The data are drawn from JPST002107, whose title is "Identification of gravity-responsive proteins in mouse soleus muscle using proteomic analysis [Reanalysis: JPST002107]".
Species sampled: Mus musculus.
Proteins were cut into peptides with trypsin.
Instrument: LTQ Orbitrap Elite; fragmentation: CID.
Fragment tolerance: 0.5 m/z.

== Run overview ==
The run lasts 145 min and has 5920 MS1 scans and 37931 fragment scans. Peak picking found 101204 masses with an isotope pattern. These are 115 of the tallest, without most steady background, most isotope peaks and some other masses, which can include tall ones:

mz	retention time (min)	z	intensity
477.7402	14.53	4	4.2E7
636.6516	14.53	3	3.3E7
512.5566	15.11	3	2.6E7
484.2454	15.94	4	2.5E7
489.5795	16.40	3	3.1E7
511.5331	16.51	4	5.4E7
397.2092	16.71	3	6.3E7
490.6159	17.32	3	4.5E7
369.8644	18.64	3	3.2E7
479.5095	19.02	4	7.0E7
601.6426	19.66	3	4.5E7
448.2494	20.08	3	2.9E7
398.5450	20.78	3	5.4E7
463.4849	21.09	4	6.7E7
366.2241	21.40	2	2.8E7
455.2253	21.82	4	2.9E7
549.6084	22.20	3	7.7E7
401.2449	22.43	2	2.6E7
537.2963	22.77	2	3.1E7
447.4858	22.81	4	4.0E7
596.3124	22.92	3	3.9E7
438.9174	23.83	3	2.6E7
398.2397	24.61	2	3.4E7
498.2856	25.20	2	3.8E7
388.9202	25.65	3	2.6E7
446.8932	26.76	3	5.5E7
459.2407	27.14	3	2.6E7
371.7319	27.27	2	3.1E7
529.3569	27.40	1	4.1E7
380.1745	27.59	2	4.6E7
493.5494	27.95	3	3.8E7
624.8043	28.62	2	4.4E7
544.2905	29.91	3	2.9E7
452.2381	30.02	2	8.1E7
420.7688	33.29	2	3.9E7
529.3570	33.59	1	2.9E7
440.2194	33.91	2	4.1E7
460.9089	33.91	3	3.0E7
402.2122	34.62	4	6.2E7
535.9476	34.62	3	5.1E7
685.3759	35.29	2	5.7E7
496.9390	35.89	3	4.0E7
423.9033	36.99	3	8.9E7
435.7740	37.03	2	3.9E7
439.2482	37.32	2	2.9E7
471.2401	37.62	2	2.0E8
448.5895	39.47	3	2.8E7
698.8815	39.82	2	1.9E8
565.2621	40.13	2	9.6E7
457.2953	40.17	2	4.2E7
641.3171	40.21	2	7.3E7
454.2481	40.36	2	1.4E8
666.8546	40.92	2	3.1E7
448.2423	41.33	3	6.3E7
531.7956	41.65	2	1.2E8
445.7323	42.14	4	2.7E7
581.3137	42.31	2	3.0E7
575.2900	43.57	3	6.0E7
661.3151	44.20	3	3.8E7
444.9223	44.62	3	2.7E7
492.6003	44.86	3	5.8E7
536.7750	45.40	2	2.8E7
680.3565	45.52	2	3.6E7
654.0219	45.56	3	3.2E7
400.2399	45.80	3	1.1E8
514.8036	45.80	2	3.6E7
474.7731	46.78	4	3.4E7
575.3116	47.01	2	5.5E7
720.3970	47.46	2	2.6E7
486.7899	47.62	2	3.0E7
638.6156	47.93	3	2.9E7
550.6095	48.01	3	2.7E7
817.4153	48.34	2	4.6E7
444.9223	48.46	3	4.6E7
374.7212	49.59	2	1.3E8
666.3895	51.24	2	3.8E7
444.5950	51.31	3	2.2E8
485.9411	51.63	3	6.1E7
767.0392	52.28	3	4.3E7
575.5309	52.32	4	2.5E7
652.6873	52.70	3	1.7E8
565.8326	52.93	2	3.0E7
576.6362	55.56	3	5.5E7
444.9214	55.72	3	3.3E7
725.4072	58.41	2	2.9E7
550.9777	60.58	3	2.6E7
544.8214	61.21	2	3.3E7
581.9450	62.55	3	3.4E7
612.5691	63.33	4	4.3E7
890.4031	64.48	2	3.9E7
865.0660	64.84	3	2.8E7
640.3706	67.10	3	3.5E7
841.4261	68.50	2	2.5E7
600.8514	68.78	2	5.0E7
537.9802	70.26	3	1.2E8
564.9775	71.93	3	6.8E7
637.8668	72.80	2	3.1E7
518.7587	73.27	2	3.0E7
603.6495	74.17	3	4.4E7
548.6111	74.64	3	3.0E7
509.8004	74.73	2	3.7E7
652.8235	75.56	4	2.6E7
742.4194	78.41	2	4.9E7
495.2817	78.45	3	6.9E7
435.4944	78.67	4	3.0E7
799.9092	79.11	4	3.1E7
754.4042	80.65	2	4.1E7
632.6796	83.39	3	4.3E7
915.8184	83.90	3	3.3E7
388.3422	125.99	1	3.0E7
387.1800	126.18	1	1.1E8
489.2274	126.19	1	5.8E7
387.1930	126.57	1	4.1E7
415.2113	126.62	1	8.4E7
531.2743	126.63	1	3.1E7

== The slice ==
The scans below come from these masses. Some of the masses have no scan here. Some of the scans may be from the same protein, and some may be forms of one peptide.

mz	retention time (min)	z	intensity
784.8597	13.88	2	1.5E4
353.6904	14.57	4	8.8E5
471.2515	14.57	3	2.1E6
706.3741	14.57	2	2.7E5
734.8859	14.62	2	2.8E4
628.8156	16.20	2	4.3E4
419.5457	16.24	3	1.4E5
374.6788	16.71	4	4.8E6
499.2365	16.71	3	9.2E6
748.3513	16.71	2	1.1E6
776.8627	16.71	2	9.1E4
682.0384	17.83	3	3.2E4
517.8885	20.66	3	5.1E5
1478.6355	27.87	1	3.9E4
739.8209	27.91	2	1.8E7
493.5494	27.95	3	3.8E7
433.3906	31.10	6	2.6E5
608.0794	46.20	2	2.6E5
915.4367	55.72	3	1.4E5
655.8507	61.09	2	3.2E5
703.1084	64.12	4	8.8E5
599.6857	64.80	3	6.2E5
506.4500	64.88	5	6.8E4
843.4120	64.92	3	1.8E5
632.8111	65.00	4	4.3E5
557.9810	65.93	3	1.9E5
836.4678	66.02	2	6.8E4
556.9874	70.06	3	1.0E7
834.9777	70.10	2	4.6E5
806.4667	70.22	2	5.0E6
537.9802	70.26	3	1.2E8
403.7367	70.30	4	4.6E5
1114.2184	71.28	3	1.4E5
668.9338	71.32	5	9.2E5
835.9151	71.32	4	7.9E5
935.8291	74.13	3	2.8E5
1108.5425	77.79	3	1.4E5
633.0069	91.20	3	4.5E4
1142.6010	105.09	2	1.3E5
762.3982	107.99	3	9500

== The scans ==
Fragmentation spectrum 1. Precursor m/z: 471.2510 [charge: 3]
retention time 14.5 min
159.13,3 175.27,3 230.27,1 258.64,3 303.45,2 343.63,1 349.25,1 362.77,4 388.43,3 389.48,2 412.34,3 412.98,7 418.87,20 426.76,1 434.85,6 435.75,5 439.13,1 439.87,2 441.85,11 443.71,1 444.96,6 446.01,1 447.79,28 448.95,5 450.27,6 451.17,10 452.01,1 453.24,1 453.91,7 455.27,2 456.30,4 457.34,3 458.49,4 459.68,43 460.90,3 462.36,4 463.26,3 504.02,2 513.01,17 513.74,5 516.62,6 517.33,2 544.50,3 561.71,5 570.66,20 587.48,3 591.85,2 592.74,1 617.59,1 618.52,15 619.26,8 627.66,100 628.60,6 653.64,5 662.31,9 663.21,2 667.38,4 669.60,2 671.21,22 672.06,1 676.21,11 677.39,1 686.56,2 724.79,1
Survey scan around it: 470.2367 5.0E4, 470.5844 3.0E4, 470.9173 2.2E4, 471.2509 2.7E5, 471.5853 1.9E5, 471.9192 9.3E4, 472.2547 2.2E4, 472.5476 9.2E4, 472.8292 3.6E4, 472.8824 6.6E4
Top candidate: ASNDRPPGTGGVKR
Confidence: 99%
Not ruled out: n/a
Source protein: Adenylosuccinate synthetase isozyme 1 (Adss1, P28650)
Fragment annotation:
ion	m/z
y12²⁺	627.66
y4	459.68
y13³⁺	447.79
y13²⁺	671.21
y11²⁺	570.66
y12³⁺	418.87
y10²⁺	513.01
y12-H2O²⁺	618.52
y13-NH3²⁺ or y13-H2O²⁺	662.31
y9²⁺	434.85
b2	159.13

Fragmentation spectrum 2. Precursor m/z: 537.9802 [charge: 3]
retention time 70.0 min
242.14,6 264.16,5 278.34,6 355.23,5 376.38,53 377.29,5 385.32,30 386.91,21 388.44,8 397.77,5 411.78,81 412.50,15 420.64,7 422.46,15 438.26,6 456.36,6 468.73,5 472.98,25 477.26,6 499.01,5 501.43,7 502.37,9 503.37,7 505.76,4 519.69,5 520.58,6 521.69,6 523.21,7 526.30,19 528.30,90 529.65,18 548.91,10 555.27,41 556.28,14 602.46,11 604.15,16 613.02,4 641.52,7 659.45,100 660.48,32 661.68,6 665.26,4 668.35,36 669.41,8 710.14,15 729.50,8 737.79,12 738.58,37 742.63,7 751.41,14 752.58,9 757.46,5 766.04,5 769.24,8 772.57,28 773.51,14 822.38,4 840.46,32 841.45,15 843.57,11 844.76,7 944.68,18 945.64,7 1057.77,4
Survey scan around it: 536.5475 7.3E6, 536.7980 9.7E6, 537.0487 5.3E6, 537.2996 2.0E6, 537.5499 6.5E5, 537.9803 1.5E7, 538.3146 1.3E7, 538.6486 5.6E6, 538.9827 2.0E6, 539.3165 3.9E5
Top candidate: HGC[+57.0215]TVLTALGTILKK
Confidence: 99%
Not ruled out: n/a
Source protein: Myoglobin (Mb, P04247)
Fragment annotation:
ion	m/z
y6	659.45
b8-H2O²⁺	411.78
b7-H2O²⁺	376.38
b5	555.27
b6	668.35
y6+i	660.48
b8	840.46
b7²⁺	385.32
y7	772.57
y9²⁺	472.98
y7²⁺	386.91
y9	944.68
y10²⁺	529.65
y8²⁺	422.46
b8+i	841.45
y7+i	773.51
b7-H2O	751.41
y14²⁺	737.79
y8	843.57
y5	602.46
y3	388.44
y6-H2O	641.52
y8+i	844.76
y9+i	945.64
y4	501.43
b5²⁺	278.34
b9²⁺	477.26
b4-H2O	438.26
b3	355.23
y10	1057.77
b12²⁺	613.02
b8-H2O	822.38
b10²⁺	505.76

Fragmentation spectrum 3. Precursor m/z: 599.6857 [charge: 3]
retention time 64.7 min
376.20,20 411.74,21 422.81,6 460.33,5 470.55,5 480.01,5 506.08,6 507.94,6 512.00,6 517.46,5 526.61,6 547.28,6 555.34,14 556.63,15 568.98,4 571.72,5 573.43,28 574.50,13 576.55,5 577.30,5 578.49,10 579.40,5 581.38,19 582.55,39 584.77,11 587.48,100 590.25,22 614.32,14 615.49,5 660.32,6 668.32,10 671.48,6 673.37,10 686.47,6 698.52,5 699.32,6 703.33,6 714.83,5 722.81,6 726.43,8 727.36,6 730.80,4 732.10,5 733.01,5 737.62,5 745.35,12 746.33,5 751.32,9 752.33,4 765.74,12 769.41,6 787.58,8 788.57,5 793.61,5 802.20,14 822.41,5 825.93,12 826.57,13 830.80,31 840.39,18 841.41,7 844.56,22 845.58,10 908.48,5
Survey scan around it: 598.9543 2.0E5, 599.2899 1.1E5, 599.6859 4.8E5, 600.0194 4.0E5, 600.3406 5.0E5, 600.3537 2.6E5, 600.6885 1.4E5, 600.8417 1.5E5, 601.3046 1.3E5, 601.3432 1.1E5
Top candidate: HGC[+57.0215]TVLTALGTILKK[+57.0215]K
Confidence: 40%
Not ruled out: HGC[+57.0215]TVLTALGTILK[+57.0215]KK [30%]; none of these [30%]
Source protein: Myoglobin (Mb, P04247), if the peptide is right
Fragment annotation, assuming the first:
ion	m/z
y15²⁺	830.80
y4	573.43
y7	844.56
b8-H2O²⁺	411.74
b8	840.39
b11²⁺ or y10-H2O²⁺	556.63
y14²⁺	802.20
b5 or y4-H2O	555.34
y4+i	574.50
b15²⁺	825.93
y7+i	845.58
b6	668.32
b7-H2O	751.32
y6	787.58
b8+i	841.41
y5	686.47
b7	769.41
y12²⁺	671.48
y3	460.33
y6+i	788.57
b7-H2O+i	752.33

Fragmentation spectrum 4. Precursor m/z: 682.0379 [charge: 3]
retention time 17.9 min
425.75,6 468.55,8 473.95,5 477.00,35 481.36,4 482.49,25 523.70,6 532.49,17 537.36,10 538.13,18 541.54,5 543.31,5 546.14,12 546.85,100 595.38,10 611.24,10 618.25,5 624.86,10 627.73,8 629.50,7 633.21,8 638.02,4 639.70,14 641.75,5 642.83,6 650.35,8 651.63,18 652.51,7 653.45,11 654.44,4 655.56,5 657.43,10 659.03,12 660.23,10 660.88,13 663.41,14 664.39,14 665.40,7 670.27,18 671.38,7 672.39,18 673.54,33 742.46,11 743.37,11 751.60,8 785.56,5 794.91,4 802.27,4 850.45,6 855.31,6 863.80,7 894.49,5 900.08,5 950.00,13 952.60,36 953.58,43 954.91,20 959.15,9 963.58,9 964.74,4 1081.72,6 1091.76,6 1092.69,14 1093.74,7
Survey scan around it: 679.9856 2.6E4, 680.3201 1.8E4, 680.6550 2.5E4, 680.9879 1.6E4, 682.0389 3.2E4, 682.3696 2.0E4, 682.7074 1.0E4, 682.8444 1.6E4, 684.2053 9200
Top candidate: KKGQHAAEIQ[+0.9840]PLAQSHATK
Confidence: 98%
Not ruled out: n/a
Source protein: Myoglobin (Mb, P04247)
Fragment annotation:
ion	m/z
b10²⁺	546.85
y9	952.60
y9²⁺	477.00
b9²⁺	482.49
y10-H2O²⁺	532.49
b10	1092.69
y18³⁺	639.70
y6-H2O or y12-H2O²⁺	653.45
y7	742.46
b11²⁺	595.38
b9	963.58
b6	650.35
b14²⁺	751.60
b10+i	1093.74
b8	850.45
y10	1081.72
y10²⁺	541.54
y5	543.31
y17²⁺	894.49
b9+i	964.74
y15²⁺	802.27

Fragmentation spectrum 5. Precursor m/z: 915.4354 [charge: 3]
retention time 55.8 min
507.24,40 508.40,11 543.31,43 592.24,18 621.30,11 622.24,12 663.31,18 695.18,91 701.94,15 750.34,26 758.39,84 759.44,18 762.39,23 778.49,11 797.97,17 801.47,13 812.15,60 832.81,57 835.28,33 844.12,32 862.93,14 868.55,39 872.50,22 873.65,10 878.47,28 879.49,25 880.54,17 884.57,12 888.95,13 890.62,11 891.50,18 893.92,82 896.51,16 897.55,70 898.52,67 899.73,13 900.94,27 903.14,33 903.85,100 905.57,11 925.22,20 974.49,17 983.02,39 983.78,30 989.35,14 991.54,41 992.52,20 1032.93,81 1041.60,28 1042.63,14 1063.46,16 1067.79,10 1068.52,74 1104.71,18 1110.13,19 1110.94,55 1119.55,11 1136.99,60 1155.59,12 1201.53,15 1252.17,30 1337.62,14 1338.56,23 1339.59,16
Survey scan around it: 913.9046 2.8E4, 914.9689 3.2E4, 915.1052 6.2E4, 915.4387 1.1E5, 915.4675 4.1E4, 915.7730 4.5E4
Top candidate: QLTEHAVEGDC[+57.0215]DFHILKQDGQFR as its M+1 isotope
Confidence: 45%
Not ruled out: none of these [55%]
Source protein: Alpha-2-HS-glycoprotein (Ahsg, P29699), if the peptide is right
Fragment annotation:
ion	m/z
y11²⁺	695.18
y19³⁺	758.39
y17²⁺	1032.93
y19²⁺	1136.99
y13²⁺	832.81
y8	991.54
y4	507.24
y16²⁺	983.02
y7	878.47
y6	750.34
b7-NH3	762.39
y8+i	992.52
b19-H2O²⁺	1110.13
b5-NH3	592.24
y9	1104.71
b6-NH3	663.31
b8-NH3	891.50
b10-NH3	1063.46
y20²⁺	1201.53
y5	622.24
y4+i	508.40

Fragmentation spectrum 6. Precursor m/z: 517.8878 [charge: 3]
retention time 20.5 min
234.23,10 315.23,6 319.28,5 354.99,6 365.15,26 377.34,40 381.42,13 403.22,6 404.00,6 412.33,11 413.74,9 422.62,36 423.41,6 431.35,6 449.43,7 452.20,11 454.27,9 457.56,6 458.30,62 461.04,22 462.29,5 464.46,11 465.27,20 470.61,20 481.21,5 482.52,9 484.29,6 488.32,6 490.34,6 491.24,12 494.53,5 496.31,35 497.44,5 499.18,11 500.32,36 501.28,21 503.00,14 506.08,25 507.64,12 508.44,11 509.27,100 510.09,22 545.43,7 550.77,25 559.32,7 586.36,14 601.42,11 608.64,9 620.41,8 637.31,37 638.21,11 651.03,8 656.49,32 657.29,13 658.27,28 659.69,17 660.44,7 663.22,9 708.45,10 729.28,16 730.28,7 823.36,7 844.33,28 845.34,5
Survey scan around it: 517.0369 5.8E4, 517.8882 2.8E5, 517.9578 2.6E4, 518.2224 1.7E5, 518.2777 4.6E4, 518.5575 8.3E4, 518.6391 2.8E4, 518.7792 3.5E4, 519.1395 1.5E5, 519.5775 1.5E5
Top candidate: [+57.0215]-HSGDFGADAQGAM[+15.9949]SK
Confidence: 45%
Not ruled out: H[+57.0215]SGDFGADAQGAM[+15.9949]SK [20%]; HSGD[+57.0215]FGADAQGAM[+15.9949]SK [5%]; none of these [30%]
Source protein: Myoglobin (Mb, P04247), if the peptide is right
Fragment annotation, assuming the first:
ion	m/z
y5	509.27
b9²⁺	458.30
y6	637.31
b8²⁺	422.62
b6	658.27
b8	844.33
b7²⁺	365.15
b11²⁺	550.77
y5+i	510.09
b13²⁺	659.69
b7	729.28
b12²⁺	586.36
y5-H2O	491.24
y4	452.20
y8²⁺	412.33
y6+i	638.21
y2	234.23
y7	708.45
b8-H2O²⁺	413.74
b4	454.27
b7+i	730.28
y8	823.36
y8-H2O²⁺	403.22
y6²⁺	319.28
b8+i	845.34

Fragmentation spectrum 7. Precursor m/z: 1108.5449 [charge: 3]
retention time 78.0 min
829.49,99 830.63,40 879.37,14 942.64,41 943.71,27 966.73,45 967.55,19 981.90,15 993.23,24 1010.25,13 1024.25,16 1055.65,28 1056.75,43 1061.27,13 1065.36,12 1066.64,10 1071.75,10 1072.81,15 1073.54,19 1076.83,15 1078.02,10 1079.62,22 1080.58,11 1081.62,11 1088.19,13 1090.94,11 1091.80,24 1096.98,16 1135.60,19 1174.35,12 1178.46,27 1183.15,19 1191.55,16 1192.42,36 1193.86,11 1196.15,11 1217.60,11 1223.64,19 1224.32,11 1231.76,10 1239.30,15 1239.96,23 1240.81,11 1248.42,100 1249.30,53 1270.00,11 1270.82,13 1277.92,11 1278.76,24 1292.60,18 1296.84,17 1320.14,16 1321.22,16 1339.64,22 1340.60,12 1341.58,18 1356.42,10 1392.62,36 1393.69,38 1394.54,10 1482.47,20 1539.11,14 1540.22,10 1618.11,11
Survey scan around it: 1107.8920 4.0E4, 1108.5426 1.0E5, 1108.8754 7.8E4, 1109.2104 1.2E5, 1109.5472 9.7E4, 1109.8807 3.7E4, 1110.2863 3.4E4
Top candidate: C[+57.0215]Q[-17.0265]GGNNAGHTVVVDGKEYDFHLLPSGIINTK
Confidence: 20%
Not ruled out: C[+57.0215]QGGN[-17.0265]NAGHTVVVDGKEYDFHLLPSGIINTK [10%]; C[+57.0215]QGGNN[-17.0265]AGHTVVVDGKEYDFHLLPSGIINTK [10%]; none of these [60%]
Source protein: Adenylosuccinate synthetase isozyme 1 (Adss1, P28650), if the peptide is right
Fragment annotation, assuming the first:
ion	m/z
b23²⁺	1248.42
y8	829.49
y17²⁺	966.73
y9	942.64
y8+i	830.63
b14+i	1393.69
b14	1392.62
y11	1192.42
y10	1055.65
b12	1178.46
y9+i	943.71
b19²⁺	993.23
y12	1339.64
b11	1079.62
y19²⁺	1073.54
b24²⁺	1296.84
y18²⁺	1024.25
y24²⁺	1320.14
b22²⁺	1191.55
b9	879.37
y12+i	1340.60
b11+i	1080.58
b20²⁺	1066.64

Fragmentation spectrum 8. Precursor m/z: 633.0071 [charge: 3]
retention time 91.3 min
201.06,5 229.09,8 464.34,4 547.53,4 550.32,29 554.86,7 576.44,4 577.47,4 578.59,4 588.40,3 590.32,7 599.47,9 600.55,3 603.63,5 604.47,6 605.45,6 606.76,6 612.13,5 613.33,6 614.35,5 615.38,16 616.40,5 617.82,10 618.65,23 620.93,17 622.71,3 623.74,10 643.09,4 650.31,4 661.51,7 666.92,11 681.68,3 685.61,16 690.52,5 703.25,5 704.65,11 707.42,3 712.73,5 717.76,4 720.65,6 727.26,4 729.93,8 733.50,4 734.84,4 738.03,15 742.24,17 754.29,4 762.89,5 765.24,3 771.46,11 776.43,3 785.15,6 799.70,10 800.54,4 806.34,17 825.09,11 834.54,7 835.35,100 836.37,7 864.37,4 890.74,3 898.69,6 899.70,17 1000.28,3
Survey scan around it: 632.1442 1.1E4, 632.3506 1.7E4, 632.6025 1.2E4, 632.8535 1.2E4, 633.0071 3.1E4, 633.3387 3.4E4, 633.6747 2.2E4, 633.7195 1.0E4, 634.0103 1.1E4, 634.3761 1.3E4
Top candidate: VEADLAGHGQ[+0.9840]EVLIGLFK
Confidence: 85%
Not ruled out: none of these [15%]
Source protein: Myoglobin (Mb, P04247)
Fragment annotation:
ion	m/z
y16²⁺	835.35
y14²⁺	742.24
y17²⁺	899.70
y13²⁺	685.61
y7-H2O	771.46
y15²⁺	799.70
b6	599.47
b2	229.09
b11²⁺	554.86
b12²⁺	604.47
y6	690.52
a2	201.06
y4	464.34
b6+i	600.55

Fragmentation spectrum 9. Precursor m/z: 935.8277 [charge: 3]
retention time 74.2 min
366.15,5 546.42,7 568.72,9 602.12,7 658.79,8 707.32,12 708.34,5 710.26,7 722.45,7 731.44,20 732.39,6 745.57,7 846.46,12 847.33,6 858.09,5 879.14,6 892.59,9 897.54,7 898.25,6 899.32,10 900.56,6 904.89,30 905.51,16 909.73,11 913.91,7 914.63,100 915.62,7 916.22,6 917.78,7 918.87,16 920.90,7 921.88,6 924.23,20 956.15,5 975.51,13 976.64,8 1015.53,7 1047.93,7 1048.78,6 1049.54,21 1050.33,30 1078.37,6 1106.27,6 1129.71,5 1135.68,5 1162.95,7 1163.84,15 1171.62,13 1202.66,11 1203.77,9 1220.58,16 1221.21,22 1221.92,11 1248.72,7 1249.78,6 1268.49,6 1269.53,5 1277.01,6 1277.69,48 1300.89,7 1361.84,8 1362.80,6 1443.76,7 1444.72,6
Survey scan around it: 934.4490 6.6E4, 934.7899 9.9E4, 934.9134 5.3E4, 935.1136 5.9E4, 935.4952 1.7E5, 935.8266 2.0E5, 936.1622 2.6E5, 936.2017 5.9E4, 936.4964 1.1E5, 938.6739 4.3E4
Top candidate: unknown

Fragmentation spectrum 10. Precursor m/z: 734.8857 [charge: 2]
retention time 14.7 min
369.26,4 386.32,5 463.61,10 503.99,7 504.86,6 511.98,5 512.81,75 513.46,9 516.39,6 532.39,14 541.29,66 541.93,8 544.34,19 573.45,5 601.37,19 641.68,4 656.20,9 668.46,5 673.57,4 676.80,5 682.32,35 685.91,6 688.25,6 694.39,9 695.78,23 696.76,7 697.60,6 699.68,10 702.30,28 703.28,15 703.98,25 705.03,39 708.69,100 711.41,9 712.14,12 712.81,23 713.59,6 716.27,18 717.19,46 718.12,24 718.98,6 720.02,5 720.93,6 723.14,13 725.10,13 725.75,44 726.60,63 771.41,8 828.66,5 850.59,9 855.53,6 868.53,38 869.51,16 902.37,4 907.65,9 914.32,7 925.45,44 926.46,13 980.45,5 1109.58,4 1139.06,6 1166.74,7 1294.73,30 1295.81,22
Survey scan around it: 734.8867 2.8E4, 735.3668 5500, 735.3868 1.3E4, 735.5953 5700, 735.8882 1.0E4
Relative to scan 1, the neutral mass is about 57.03 Da heavier. Shifted by that mass, divided by the ion's charge: that scan's y9²⁺ to 463.61, y10²⁺ to 541.29, y12²⁺ to 656.20, y13²⁺ to 699.68.
Top candidate: ASNDRPPGTGGVK[+57.0215]R
Confidence: 65%
Not ruled out: none of these [35%]
Source protein: Adenylosuccinate synthetase isozyme 1 (Adss1, P28650), if the peptide is right
Fragment annotation:
ion	m/z
y10²⁺	541.29
parent-H2O²⁺	725.75
y9	925.45
b13	1294.73
b13+i	1295.81
b5	544.34
y10-H2O²⁺	532.39
y9+i	926.46
y13²⁺	699.68
y9²⁺	463.61
y9-H2O	907.65
y12²⁺	656.20
y5	573.45
y8	828.66
b12	1109.58

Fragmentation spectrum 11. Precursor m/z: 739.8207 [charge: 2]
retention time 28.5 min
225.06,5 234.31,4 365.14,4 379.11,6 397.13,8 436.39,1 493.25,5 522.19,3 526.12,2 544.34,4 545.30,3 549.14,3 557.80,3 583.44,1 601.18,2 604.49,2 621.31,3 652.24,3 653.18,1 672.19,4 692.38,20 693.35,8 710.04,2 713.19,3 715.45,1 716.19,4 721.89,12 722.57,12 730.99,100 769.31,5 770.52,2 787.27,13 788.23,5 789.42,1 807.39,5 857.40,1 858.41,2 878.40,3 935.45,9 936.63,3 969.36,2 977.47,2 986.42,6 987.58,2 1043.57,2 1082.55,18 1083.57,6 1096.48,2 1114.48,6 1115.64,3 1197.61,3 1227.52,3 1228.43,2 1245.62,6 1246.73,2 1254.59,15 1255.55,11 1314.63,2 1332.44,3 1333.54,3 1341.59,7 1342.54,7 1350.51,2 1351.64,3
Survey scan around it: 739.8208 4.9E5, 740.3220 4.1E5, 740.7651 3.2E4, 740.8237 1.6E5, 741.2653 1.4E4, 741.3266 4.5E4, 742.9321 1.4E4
Top candidate: HSGDFGADAQGAMSK
Confidence: 99%
Not ruled out: n/a
Source protein: Myoglobin (Mb, P04247)
Fragment annotation:
ion	m/z
parent-H2O²⁺	730.99
y7	692.38
y11	1082.55
y13	1254.59
b8	787.27
y13+i	1255.55
y10	935.45
b4	397.13
y7+i	693.35
y14	1341.59
y14+i	1342.54
b13	1245.62
y11+i	1083.57
b10	986.42
b4-H2O	379.11
b12	1114.48
y5	493.25
y8	807.39
b8-H2O	769.31
b2	225.06
b8+i	788.23
b5	544.34
y3	365.14
b7	672.19
y2	234.31
y10+i	936.63
y9	878.40
b14	1332.44
y12	1197.61
b12+i	1115.64
b14+i	1333.54
y6	621.31
b13-H2O	1227.52
b9	858.41
b10+i	987.58
b13+i	1246.73
b12-H2O	1096.48
b10-NH3	969.36

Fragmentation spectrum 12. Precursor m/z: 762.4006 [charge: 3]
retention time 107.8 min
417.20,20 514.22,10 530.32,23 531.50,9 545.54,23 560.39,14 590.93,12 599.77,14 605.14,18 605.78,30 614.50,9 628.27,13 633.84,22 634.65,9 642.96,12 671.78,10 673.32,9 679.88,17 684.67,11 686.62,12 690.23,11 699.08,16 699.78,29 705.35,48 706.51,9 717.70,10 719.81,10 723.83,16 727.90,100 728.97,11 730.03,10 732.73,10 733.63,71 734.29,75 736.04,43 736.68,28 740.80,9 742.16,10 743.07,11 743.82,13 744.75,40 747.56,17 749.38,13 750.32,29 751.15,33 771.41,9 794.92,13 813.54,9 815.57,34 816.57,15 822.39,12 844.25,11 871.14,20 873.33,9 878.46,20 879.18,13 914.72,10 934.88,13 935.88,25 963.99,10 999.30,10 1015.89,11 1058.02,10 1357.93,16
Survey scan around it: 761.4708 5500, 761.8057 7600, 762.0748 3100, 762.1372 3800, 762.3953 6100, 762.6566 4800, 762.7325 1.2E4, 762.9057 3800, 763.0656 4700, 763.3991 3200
Top candidate: VGIGAFPTEQIN[+0.9840]EIGDLLQNR
Confidence: 45%
Not ruled out: VGIGAFPTEQ[+0.9840]INEIGDLLQNR [20%]; none of these [35%]
Source protein: Adenylosuccinate synthetase isozyme 1 (Adss1, P28650), if the peptide is right
Fragment annotation, assuming the first:
ion	m/z
b14²⁺	736.04
y7	815.57
b12-H2O²⁺	605.78
y4	530.32
b6	545.54
b17²⁺	878.46
y15²⁺	871.14
y3	417.20
b13	1357.93
y7+i	816.57
y14²⁺ or b16²⁺	822.39
b19²⁺	999.30
y4+i	531.50

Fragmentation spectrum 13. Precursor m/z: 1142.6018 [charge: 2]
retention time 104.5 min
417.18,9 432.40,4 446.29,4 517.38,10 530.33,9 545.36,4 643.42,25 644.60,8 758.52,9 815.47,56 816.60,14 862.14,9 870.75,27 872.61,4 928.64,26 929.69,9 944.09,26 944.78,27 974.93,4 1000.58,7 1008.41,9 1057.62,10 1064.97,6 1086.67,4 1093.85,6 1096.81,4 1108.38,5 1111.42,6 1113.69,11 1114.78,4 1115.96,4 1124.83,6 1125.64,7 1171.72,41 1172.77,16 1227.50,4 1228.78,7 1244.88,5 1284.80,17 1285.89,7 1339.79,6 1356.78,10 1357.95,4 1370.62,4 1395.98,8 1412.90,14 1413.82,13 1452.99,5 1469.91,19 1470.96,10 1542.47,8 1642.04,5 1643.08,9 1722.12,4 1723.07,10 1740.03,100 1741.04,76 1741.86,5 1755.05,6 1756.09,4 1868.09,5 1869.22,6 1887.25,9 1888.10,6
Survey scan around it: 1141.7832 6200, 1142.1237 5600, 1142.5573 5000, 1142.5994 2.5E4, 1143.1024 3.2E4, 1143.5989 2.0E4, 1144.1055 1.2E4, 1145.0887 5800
Top candidate: VGIGAFPTEQINEIGDLLQNR
Confidence: 99%
Not ruled out: n/a
Source protein: Adenylosuccinate synthetase isozyme 1 (Adss1, P28650)
Fragment annotation:
ion	m/z
y15	1740.03
y15+i	1741.04
y7	815.47
y10	1171.72
y15²⁺	870.75
y16²⁺	944.09
y8	928.64
y5	643.42
b14	1469.91
y11	1284.80
y10+i	1172.77
y7+i	816.60
y12	1412.90
y12+i	1413.82
b11	1113.69
b13	1356.78
y9	1057.62
a6	517.38
b14+i	1470.96
y16	1887.25
y4	530.33
y14	1643.08
y6	758.52
y3	417.18
y18²⁺	1008.41
y8+i	929.69
y5+i	644.60
y11+i	1285.89
b10	1000.58
b13-NH3	1339.79
b17	1755.05
y16+i	1888.10
b18+i	1869.22
b18	1868.09
b16	1642.04
b11-NH3	1096.81
b13+i	1357.95
b6	545.36
b9	872.61
b17+i	1756.09
y15-H2O	1722.12
b11+i	1114.78

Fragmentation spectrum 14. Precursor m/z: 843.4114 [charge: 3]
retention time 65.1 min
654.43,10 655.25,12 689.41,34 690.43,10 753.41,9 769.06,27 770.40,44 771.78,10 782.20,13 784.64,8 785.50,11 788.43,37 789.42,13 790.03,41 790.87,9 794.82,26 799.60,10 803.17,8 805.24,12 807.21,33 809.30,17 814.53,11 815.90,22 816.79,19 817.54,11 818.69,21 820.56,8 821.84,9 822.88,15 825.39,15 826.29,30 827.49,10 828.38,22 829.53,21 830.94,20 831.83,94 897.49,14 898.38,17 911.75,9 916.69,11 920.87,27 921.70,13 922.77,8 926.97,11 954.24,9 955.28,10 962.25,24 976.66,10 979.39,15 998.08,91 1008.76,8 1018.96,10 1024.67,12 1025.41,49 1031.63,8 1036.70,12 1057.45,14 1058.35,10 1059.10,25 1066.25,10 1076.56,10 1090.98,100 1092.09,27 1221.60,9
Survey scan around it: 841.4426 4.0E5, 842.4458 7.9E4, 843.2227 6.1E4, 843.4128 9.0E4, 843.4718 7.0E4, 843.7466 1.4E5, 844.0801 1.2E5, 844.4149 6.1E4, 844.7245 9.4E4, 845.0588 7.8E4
Top candidate: GYKWAEYHADIYDKVSGELQR
Confidence: 99%
Not ruled out: n/a
Source protein: 14 kDa phosphohistidine phosphatase (Phpt1, Q9DAK9)
Fragment annotation:
ion	m/z
y18²⁺	1090.98
y19³⁺ or y7-H2O	770.40
y7	788.43
y6	689.41
b13²⁺	807.21
y16²⁺	962.25
y14²⁺	815.90
b7	898.38
y15²⁺	897.49
y7+i	789.42
y8	916.69
y6+i	690.43
y11²⁺	654.43
b10	1221.60
y9	1031.63

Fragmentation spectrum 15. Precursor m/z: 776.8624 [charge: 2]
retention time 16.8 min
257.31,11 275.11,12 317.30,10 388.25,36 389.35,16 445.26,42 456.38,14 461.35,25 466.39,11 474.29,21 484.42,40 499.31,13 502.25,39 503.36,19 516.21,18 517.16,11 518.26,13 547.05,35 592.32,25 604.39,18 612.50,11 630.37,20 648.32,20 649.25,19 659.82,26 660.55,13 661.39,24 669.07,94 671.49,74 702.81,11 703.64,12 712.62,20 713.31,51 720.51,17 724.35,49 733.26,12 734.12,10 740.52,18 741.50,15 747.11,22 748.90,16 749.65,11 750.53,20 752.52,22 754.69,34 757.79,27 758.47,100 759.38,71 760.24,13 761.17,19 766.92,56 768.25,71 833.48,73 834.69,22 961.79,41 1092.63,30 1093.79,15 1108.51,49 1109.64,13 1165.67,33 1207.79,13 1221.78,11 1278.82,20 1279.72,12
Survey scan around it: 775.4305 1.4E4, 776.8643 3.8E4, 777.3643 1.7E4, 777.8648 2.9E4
Top candidate: SEEDMKGSE[+57.0215]DLKK
Confidence: 50%
Not ruled out: SEEDMKGSEDLK[+57.0215]K [10%]; SEEDMKGSED[+57.0215]LKK [5%]; none of these [35%]
Source protein: Myoglobin (Mb, P04247), if the peptide is right
Fragment annotation, assuming the first:
ion	m/z
y11²⁺	669.07
y7	833.48
parent-H2O²⁺	768.25
y8	961.79
y3	388.25
y9²⁺	547.05
b10	1165.67
y9	1092.63
b4	461.35
b5	592.32
b11	1278.82
y10²⁺	604.39
b6	720.51
y9+i	1093.79
y10	1207.79
y2	275.11
b11+i	1279.72
y2-H2O	257.31

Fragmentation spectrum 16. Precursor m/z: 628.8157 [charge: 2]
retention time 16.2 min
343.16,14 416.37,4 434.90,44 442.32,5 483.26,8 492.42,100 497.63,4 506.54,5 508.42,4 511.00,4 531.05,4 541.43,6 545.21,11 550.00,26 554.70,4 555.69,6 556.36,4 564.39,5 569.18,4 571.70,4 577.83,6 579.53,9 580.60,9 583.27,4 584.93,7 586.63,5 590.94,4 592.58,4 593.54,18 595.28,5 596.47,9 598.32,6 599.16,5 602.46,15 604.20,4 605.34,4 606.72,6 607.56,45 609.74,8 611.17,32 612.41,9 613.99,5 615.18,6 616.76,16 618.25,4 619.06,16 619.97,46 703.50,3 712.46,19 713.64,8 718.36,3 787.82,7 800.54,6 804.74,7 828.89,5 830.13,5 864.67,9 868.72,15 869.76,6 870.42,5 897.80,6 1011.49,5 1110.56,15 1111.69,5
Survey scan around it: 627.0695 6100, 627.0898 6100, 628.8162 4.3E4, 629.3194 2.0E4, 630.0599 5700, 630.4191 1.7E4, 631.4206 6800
Top candidate: ASN[+0.9840]DRPPGTGGVK
Confidence: 98%
Not ruled out: n/a
Source protein: Adenylosuccinate synthetase isozyme 1 (Adss1, P28650)
Fragment annotation:
ion	m/z
y10²⁺	492.42
parent-H2O²⁺	619.97
y9²⁺	434.90
y11²⁺	550.00
y8	712.46
y12²⁺	593.54
b12	1110.56
y9	868.72
y4-NH3	343.16
b5	545.21
y10-H2O²⁺	483.26
y8+i	713.64
y7-NH3	598.32
y9+i	869.76
b12+i	1111.69
b11	1011.49

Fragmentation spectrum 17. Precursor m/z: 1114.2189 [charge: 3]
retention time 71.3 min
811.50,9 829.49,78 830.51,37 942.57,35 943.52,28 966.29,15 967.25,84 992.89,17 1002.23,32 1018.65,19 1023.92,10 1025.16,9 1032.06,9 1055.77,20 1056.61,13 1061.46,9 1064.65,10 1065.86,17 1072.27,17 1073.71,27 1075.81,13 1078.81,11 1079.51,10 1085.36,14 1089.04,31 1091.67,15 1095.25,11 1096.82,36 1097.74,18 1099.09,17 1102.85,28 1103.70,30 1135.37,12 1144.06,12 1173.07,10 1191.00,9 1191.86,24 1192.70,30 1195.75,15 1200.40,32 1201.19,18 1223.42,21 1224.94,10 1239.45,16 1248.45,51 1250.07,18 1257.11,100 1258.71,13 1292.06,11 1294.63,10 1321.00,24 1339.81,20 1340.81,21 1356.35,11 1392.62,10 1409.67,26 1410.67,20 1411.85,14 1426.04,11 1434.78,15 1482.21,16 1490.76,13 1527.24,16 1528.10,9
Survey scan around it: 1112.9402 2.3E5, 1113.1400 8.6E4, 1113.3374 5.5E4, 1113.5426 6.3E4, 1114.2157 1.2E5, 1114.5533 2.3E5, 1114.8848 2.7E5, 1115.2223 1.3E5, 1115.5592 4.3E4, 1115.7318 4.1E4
Top candidate: C[+57.0215]QGGNNAGHTVVVDGKEYDFHLLPSGIINTK
Confidence: 90%
Not ruled out: n/a
Source protein: Adenylosuccinate synthetase isozyme 1 (Adss1, P28650)
Fragment annotation:
ion	m/z
y8	829.49
y8+i	830.51
y9	942.57
b22²⁺	1200.40
y11	1192.70
y19²⁺	1073.71
b14	1409.67
y12+i	1340.81
y22²⁺	1223.42
y12	1339.81
b14+i	1410.67
y10	1055.77
y10+i	1056.61
b13	1294.63
b14-NH3	1392.62
y8-H2O	811.50

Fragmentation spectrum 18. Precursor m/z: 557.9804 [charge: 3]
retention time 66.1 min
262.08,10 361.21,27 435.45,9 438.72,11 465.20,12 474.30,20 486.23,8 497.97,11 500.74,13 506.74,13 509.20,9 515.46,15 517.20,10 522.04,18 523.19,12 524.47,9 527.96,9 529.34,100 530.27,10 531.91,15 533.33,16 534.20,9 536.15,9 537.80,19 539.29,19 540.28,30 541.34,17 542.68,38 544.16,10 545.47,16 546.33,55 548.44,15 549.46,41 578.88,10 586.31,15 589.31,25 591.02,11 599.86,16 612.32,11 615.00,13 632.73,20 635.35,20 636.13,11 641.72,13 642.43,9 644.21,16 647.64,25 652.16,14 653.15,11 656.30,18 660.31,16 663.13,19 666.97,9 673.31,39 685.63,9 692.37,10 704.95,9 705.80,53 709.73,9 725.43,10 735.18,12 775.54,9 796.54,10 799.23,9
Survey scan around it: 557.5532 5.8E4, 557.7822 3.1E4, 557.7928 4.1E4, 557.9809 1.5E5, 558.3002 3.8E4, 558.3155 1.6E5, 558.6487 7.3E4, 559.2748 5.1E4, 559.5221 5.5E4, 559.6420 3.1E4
Top candidate: GKVVDLLATDADIVSR
Confidence: 99%
Not ruled out: n/a
Source protein: Adenylosuccinate synthetase isozyme 1 (Adss1, P28650)
Fragment annotation:
ion	m/z
b14²⁺	705.80
b11²⁺	542.68
y3	361.21
y5	589.31
y4 or y9²⁺	474.30
y6	660.31
b12²⁺	599.86
b10²⁺	506.74
b6	612.32
y8²⁺	438.72
b7	725.43
y2	262.08
b8	796.54
y7	775.54

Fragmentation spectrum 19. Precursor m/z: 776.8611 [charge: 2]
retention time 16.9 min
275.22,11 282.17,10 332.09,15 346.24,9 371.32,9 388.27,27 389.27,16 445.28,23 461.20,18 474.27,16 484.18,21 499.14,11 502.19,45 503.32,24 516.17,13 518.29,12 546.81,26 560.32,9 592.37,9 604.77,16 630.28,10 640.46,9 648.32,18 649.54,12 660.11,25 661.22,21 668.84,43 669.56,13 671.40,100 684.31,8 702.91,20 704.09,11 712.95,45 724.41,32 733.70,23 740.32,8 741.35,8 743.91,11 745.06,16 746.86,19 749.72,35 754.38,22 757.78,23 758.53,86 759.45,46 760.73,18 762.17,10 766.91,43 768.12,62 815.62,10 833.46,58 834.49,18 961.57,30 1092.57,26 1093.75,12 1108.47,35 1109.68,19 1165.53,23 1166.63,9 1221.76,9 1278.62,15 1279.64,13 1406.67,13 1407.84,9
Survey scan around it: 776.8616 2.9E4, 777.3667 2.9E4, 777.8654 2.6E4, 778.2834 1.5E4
Top candidate: SEEDMKGSE[+57.0215]DLKK
Confidence: 30%
Not ruled out: SEEDMKGSED[+57.0215]LKK [25%]; SEEDMKGSEDLK[+57.0215]K [15%]; none of these [30%]
Source protein: Myoglobin (Mb, P04247), if the peptide is right
Fragment annotation, assuming the first:
ion	m/z
y5-H2O	671.40
parent-H2O²⁺	768.12
y7	833.46
y11²⁺	668.84
y8	961.57
y3	388.27
y9	1092.57
y9²⁺	546.81
y4	503.32
b10	1165.53
b4	461.20
y7+i	834.49
b11	1278.62
b11+i	1279.64
b12	1406.67
y9+i	1093.75
y2	275.22
b10+i	1166.63
y3-NH3	371.32
b12+i	1407.84
b3	346.24

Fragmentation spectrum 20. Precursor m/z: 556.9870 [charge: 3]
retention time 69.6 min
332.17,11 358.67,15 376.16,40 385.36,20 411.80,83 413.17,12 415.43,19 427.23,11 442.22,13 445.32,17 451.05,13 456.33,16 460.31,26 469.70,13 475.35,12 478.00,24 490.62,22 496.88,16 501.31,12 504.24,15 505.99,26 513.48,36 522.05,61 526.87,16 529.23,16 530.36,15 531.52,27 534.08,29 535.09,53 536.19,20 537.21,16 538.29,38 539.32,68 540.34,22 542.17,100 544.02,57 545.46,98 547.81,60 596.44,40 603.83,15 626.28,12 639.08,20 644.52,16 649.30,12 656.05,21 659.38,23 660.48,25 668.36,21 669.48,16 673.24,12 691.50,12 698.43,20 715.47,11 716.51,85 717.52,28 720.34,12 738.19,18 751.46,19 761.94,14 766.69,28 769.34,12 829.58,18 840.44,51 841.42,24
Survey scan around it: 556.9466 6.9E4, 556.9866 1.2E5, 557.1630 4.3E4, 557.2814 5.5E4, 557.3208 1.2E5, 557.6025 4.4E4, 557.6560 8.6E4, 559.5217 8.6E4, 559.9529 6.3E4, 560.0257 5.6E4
Against scan 2, the neutral mass is about 57.02 Da heavier. The peaks in common include scan 2's b6, b7²⁺, b8 and b10²⁺. Shifted by that mass, divided by the ion's charge: scan 2's y3 to 445.32, y5 to 659.38, y6 to 716.51, y7 to 829.58, y7²⁺ to 415.43.
Top candidate: HGC[+57.0215]TVLTALGTILK[+57.0215]K
Confidence: 85%
Not ruled out: none of these [15%]
Source protein: Myoglobin (Mb, P04247)
Fragment annotation:
ion	m/z
y6	716.51
b8	840.44
y6+i	717.52
y14²⁺	766.69
b10²⁺	505.99
b8+i	841.42
y5	659.38
b6	668.36
b7²⁺	385.36
y7²⁺	415.43
y13²⁺	738.19
y7	829.58
y3	445.32
b4	456.33
b14²⁺	761.94
y8²⁺	451.05
b7	769.34
y9²⁺	501.31
y2	332.17

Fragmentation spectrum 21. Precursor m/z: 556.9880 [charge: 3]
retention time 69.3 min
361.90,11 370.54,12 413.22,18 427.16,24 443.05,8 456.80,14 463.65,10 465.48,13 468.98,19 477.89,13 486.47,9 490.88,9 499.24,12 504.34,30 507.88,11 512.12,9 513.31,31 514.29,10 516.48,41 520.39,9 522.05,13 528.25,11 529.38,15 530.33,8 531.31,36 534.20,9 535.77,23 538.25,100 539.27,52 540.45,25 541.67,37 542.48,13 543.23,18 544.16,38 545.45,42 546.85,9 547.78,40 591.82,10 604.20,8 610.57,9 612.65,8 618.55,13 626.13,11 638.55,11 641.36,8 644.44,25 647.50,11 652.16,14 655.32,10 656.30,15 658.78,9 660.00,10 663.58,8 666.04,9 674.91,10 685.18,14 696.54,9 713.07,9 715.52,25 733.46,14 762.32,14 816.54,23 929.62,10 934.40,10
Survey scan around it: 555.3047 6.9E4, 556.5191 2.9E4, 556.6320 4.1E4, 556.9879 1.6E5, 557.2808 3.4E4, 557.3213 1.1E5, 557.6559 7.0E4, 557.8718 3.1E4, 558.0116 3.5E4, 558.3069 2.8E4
Top candidate: KH[+57.0215]GC[+57.0215]TVLTALGTILK
Confidence: 30%
Not ruled out: K[+57.0215]HGC[+57.0215]TVLTALGTILK [30%]; [+57.0215]-KHGC[+57.0215]TVLTALGTILK [10%]; none of these [30%]
Source protein: Myoglobin (Mb, P04247), if the peptide is right
Fragment annotation, assuming the first:
ion	m/z
y5	531.31
b9²⁺	513.31
b9-H2O²⁺	504.34
y6	644.44
y7	715.52
y8	816.54
y9²⁺	465.48
b8²⁺	477.89
y9	929.62
b5	641.36

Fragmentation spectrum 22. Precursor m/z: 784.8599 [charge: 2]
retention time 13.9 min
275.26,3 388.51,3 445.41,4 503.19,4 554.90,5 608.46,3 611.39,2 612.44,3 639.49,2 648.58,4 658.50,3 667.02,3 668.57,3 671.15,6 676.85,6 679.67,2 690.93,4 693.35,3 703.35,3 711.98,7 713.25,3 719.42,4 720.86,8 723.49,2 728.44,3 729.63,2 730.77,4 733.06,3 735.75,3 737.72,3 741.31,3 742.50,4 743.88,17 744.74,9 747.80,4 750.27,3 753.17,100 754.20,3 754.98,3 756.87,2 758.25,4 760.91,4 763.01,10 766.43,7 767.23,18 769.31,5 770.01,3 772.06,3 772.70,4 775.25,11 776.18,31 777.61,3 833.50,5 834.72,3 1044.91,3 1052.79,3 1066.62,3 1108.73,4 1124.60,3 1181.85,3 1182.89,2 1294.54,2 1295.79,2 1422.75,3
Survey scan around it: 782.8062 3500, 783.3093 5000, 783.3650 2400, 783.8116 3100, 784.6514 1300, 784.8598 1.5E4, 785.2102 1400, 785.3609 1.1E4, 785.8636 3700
Top candidate: unknown

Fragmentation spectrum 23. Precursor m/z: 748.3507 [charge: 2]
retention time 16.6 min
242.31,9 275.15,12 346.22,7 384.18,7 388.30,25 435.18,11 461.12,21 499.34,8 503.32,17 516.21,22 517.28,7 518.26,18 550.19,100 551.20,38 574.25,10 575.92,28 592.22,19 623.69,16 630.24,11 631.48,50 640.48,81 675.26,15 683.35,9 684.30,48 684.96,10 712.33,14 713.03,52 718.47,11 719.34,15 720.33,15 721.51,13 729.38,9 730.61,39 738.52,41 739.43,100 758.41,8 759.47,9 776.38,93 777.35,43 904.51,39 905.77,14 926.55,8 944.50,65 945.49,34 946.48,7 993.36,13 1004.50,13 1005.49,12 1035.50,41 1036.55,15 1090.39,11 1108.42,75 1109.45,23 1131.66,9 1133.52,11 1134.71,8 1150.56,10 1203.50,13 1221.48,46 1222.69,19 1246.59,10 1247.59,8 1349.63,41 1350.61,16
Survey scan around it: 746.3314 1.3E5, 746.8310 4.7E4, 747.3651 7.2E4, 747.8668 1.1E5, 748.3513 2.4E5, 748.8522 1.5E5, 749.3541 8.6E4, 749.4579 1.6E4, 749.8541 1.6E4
Top candidate: SEEDMKGSEDLKK
Confidence: 99%
Not ruled out: n/a
Source protein: Myoglobin (Mb, P04247)
Fragment annotation:
ion	m/z
parent-H2O²⁺	739.43
y7	776.38
y11²⁺	640.48
b10	1108.42
b11	1221.48
y9	1035.50
b12	1349.63
y8	904.51
y10²⁺	575.92
y3	388.30
b10+i	1109.45
b4	461.12
b5	592.22
y9²⁺	518.26
y4	503.32
b12+i	1350.61
y9+i	1036.55
b12²⁺	675.26
b6	720.33
y6	719.34
b11-H2O	1203.50
b9	993.36
y2	275.15
y10-NH3	1133.52
b10-H2O	1090.39
b5-H2O	574.25
y10	1150.56
y10-NH3+i	1134.71
y7-H2O	758.41
b3	346.22

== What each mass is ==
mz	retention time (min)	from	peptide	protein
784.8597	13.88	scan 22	unknown	-
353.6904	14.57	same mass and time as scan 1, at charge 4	ASNDRPPGTGGVKR	Adss1
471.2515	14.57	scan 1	ASNDRPPGTGGVKR	Adss1
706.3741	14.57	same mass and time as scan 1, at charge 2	ASNDRPPGTGGVKR	Adss1
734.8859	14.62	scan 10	ASNDRPPGTGGVK[+57.0215]R (uncertain)	Adss1, if the peptide is right
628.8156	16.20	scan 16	ASN[+0.9840]DRPPGTGGVK	Adss1
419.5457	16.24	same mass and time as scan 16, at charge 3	ASN[+0.9840]DRPPGTGGVK	Adss1
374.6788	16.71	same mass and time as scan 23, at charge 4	SEEDMKGSEDLKK	Mb
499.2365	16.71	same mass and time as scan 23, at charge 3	SEEDMKGSEDLKK	Mb
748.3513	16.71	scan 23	SEEDMKGSEDLKK	Mb
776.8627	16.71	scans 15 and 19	SEEDMKGSE[+57.0215]DLKK (uncertain)	Mb, if the peptide is right
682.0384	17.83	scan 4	KKGQHAAEIQ[+0.9840]PLAQSHATK	Mb
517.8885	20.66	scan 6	[+57.0215]-HSGDFGADAQGAM[+15.9949]SK (only a guess)	Mb, if the peptide is right
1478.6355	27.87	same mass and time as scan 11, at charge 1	HSGDFGADAQGAMSK	Mb
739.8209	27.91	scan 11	HSGDFGADAQGAMSK	Mb
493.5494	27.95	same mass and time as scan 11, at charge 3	HSGDFGADAQGAMSK	Mb
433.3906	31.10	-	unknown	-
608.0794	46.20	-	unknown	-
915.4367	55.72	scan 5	QLTEHAVEGDC[+57.0215]DFHILKQDGQFR as its M+1 isotope (only a guess)	Ahsg, if the peptide is right
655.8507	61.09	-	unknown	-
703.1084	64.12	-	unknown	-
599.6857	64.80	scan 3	HGC[+57.0215]TVLTALGTILKK[+57.0215]K (only a guess)	Mb, if the peptide is right
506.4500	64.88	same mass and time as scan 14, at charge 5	GYKWAEYHADIYDKVSGELQR	Phpt1
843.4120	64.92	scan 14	GYKWAEYHADIYDKVSGELQR	Phpt1
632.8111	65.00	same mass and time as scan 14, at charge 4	GYKWAEYHADIYDKVSGELQR	Phpt1
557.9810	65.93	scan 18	GKVVDLLATDADIVSR	Adss1
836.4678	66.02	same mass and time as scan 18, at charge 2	GKVVDLLATDADIVSR	Adss1
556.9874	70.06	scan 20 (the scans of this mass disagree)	HGC[+57.0215]TVLTALGTILK[+57.0215]K	Mb
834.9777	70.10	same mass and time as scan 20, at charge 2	HGC[+57.0215]TVLTALGTILK[+57.0215]K	Mb
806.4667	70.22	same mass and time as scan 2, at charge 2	HGC[+57.0215]TVLTALGTILKK	Mb
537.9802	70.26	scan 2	HGC[+57.0215]TVLTALGTILKK	Mb
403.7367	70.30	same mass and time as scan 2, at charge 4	HGC[+57.0215]TVLTALGTILKK	Mb
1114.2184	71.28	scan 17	C[+57.0215]QGGNNAGHTVVVDGKEYDFHLLPSGIINTK	Adss1
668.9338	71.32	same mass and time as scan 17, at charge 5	C[+57.0215]QGGNNAGHTVVVDGKEYDFHLLPSGIINTK	Adss1
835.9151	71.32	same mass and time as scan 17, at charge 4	C[+57.0215]QGGNNAGHTVVVDGKEYDFHLLPSGIINTK	Adss1
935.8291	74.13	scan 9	unknown	-
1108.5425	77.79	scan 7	C[+57.0215]Q[-17.0265]GGNNAGHTVVVDGKEYDFHLLPSGIINTK (only a guess)	Adss1, if the peptide is right
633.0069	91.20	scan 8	VEADLAGHGQ[+0.9840]EVLIGLFK	Mb
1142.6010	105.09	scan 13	VGIGAFPTEQINEIGDLLQNR	Adss1
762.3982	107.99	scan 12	VGIGAFPTEQIN[+0.9840]EIGDLLQNR (only a guess)	Adss1, if the peptide is right

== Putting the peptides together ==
- Scans 1, 13, 16, 17 and 18: 5 peptides of Adenylosuccinate synthetase isozyme 1 (Adss1, P28650). These scans cover residues 6-19, 47-93 and 305-325 of its 457 residues. Scans 7, 10 and 12 may belong here too.
- Scans 2, 4, 8, 11, 20 and 23: 5 peptides of Myoglobin (Mb, P04247). These scans cover residues 18-35, 52-97 and 120-134 of its 154 residues. Scans 3, 6, 15, 19 and 21 may belong here too.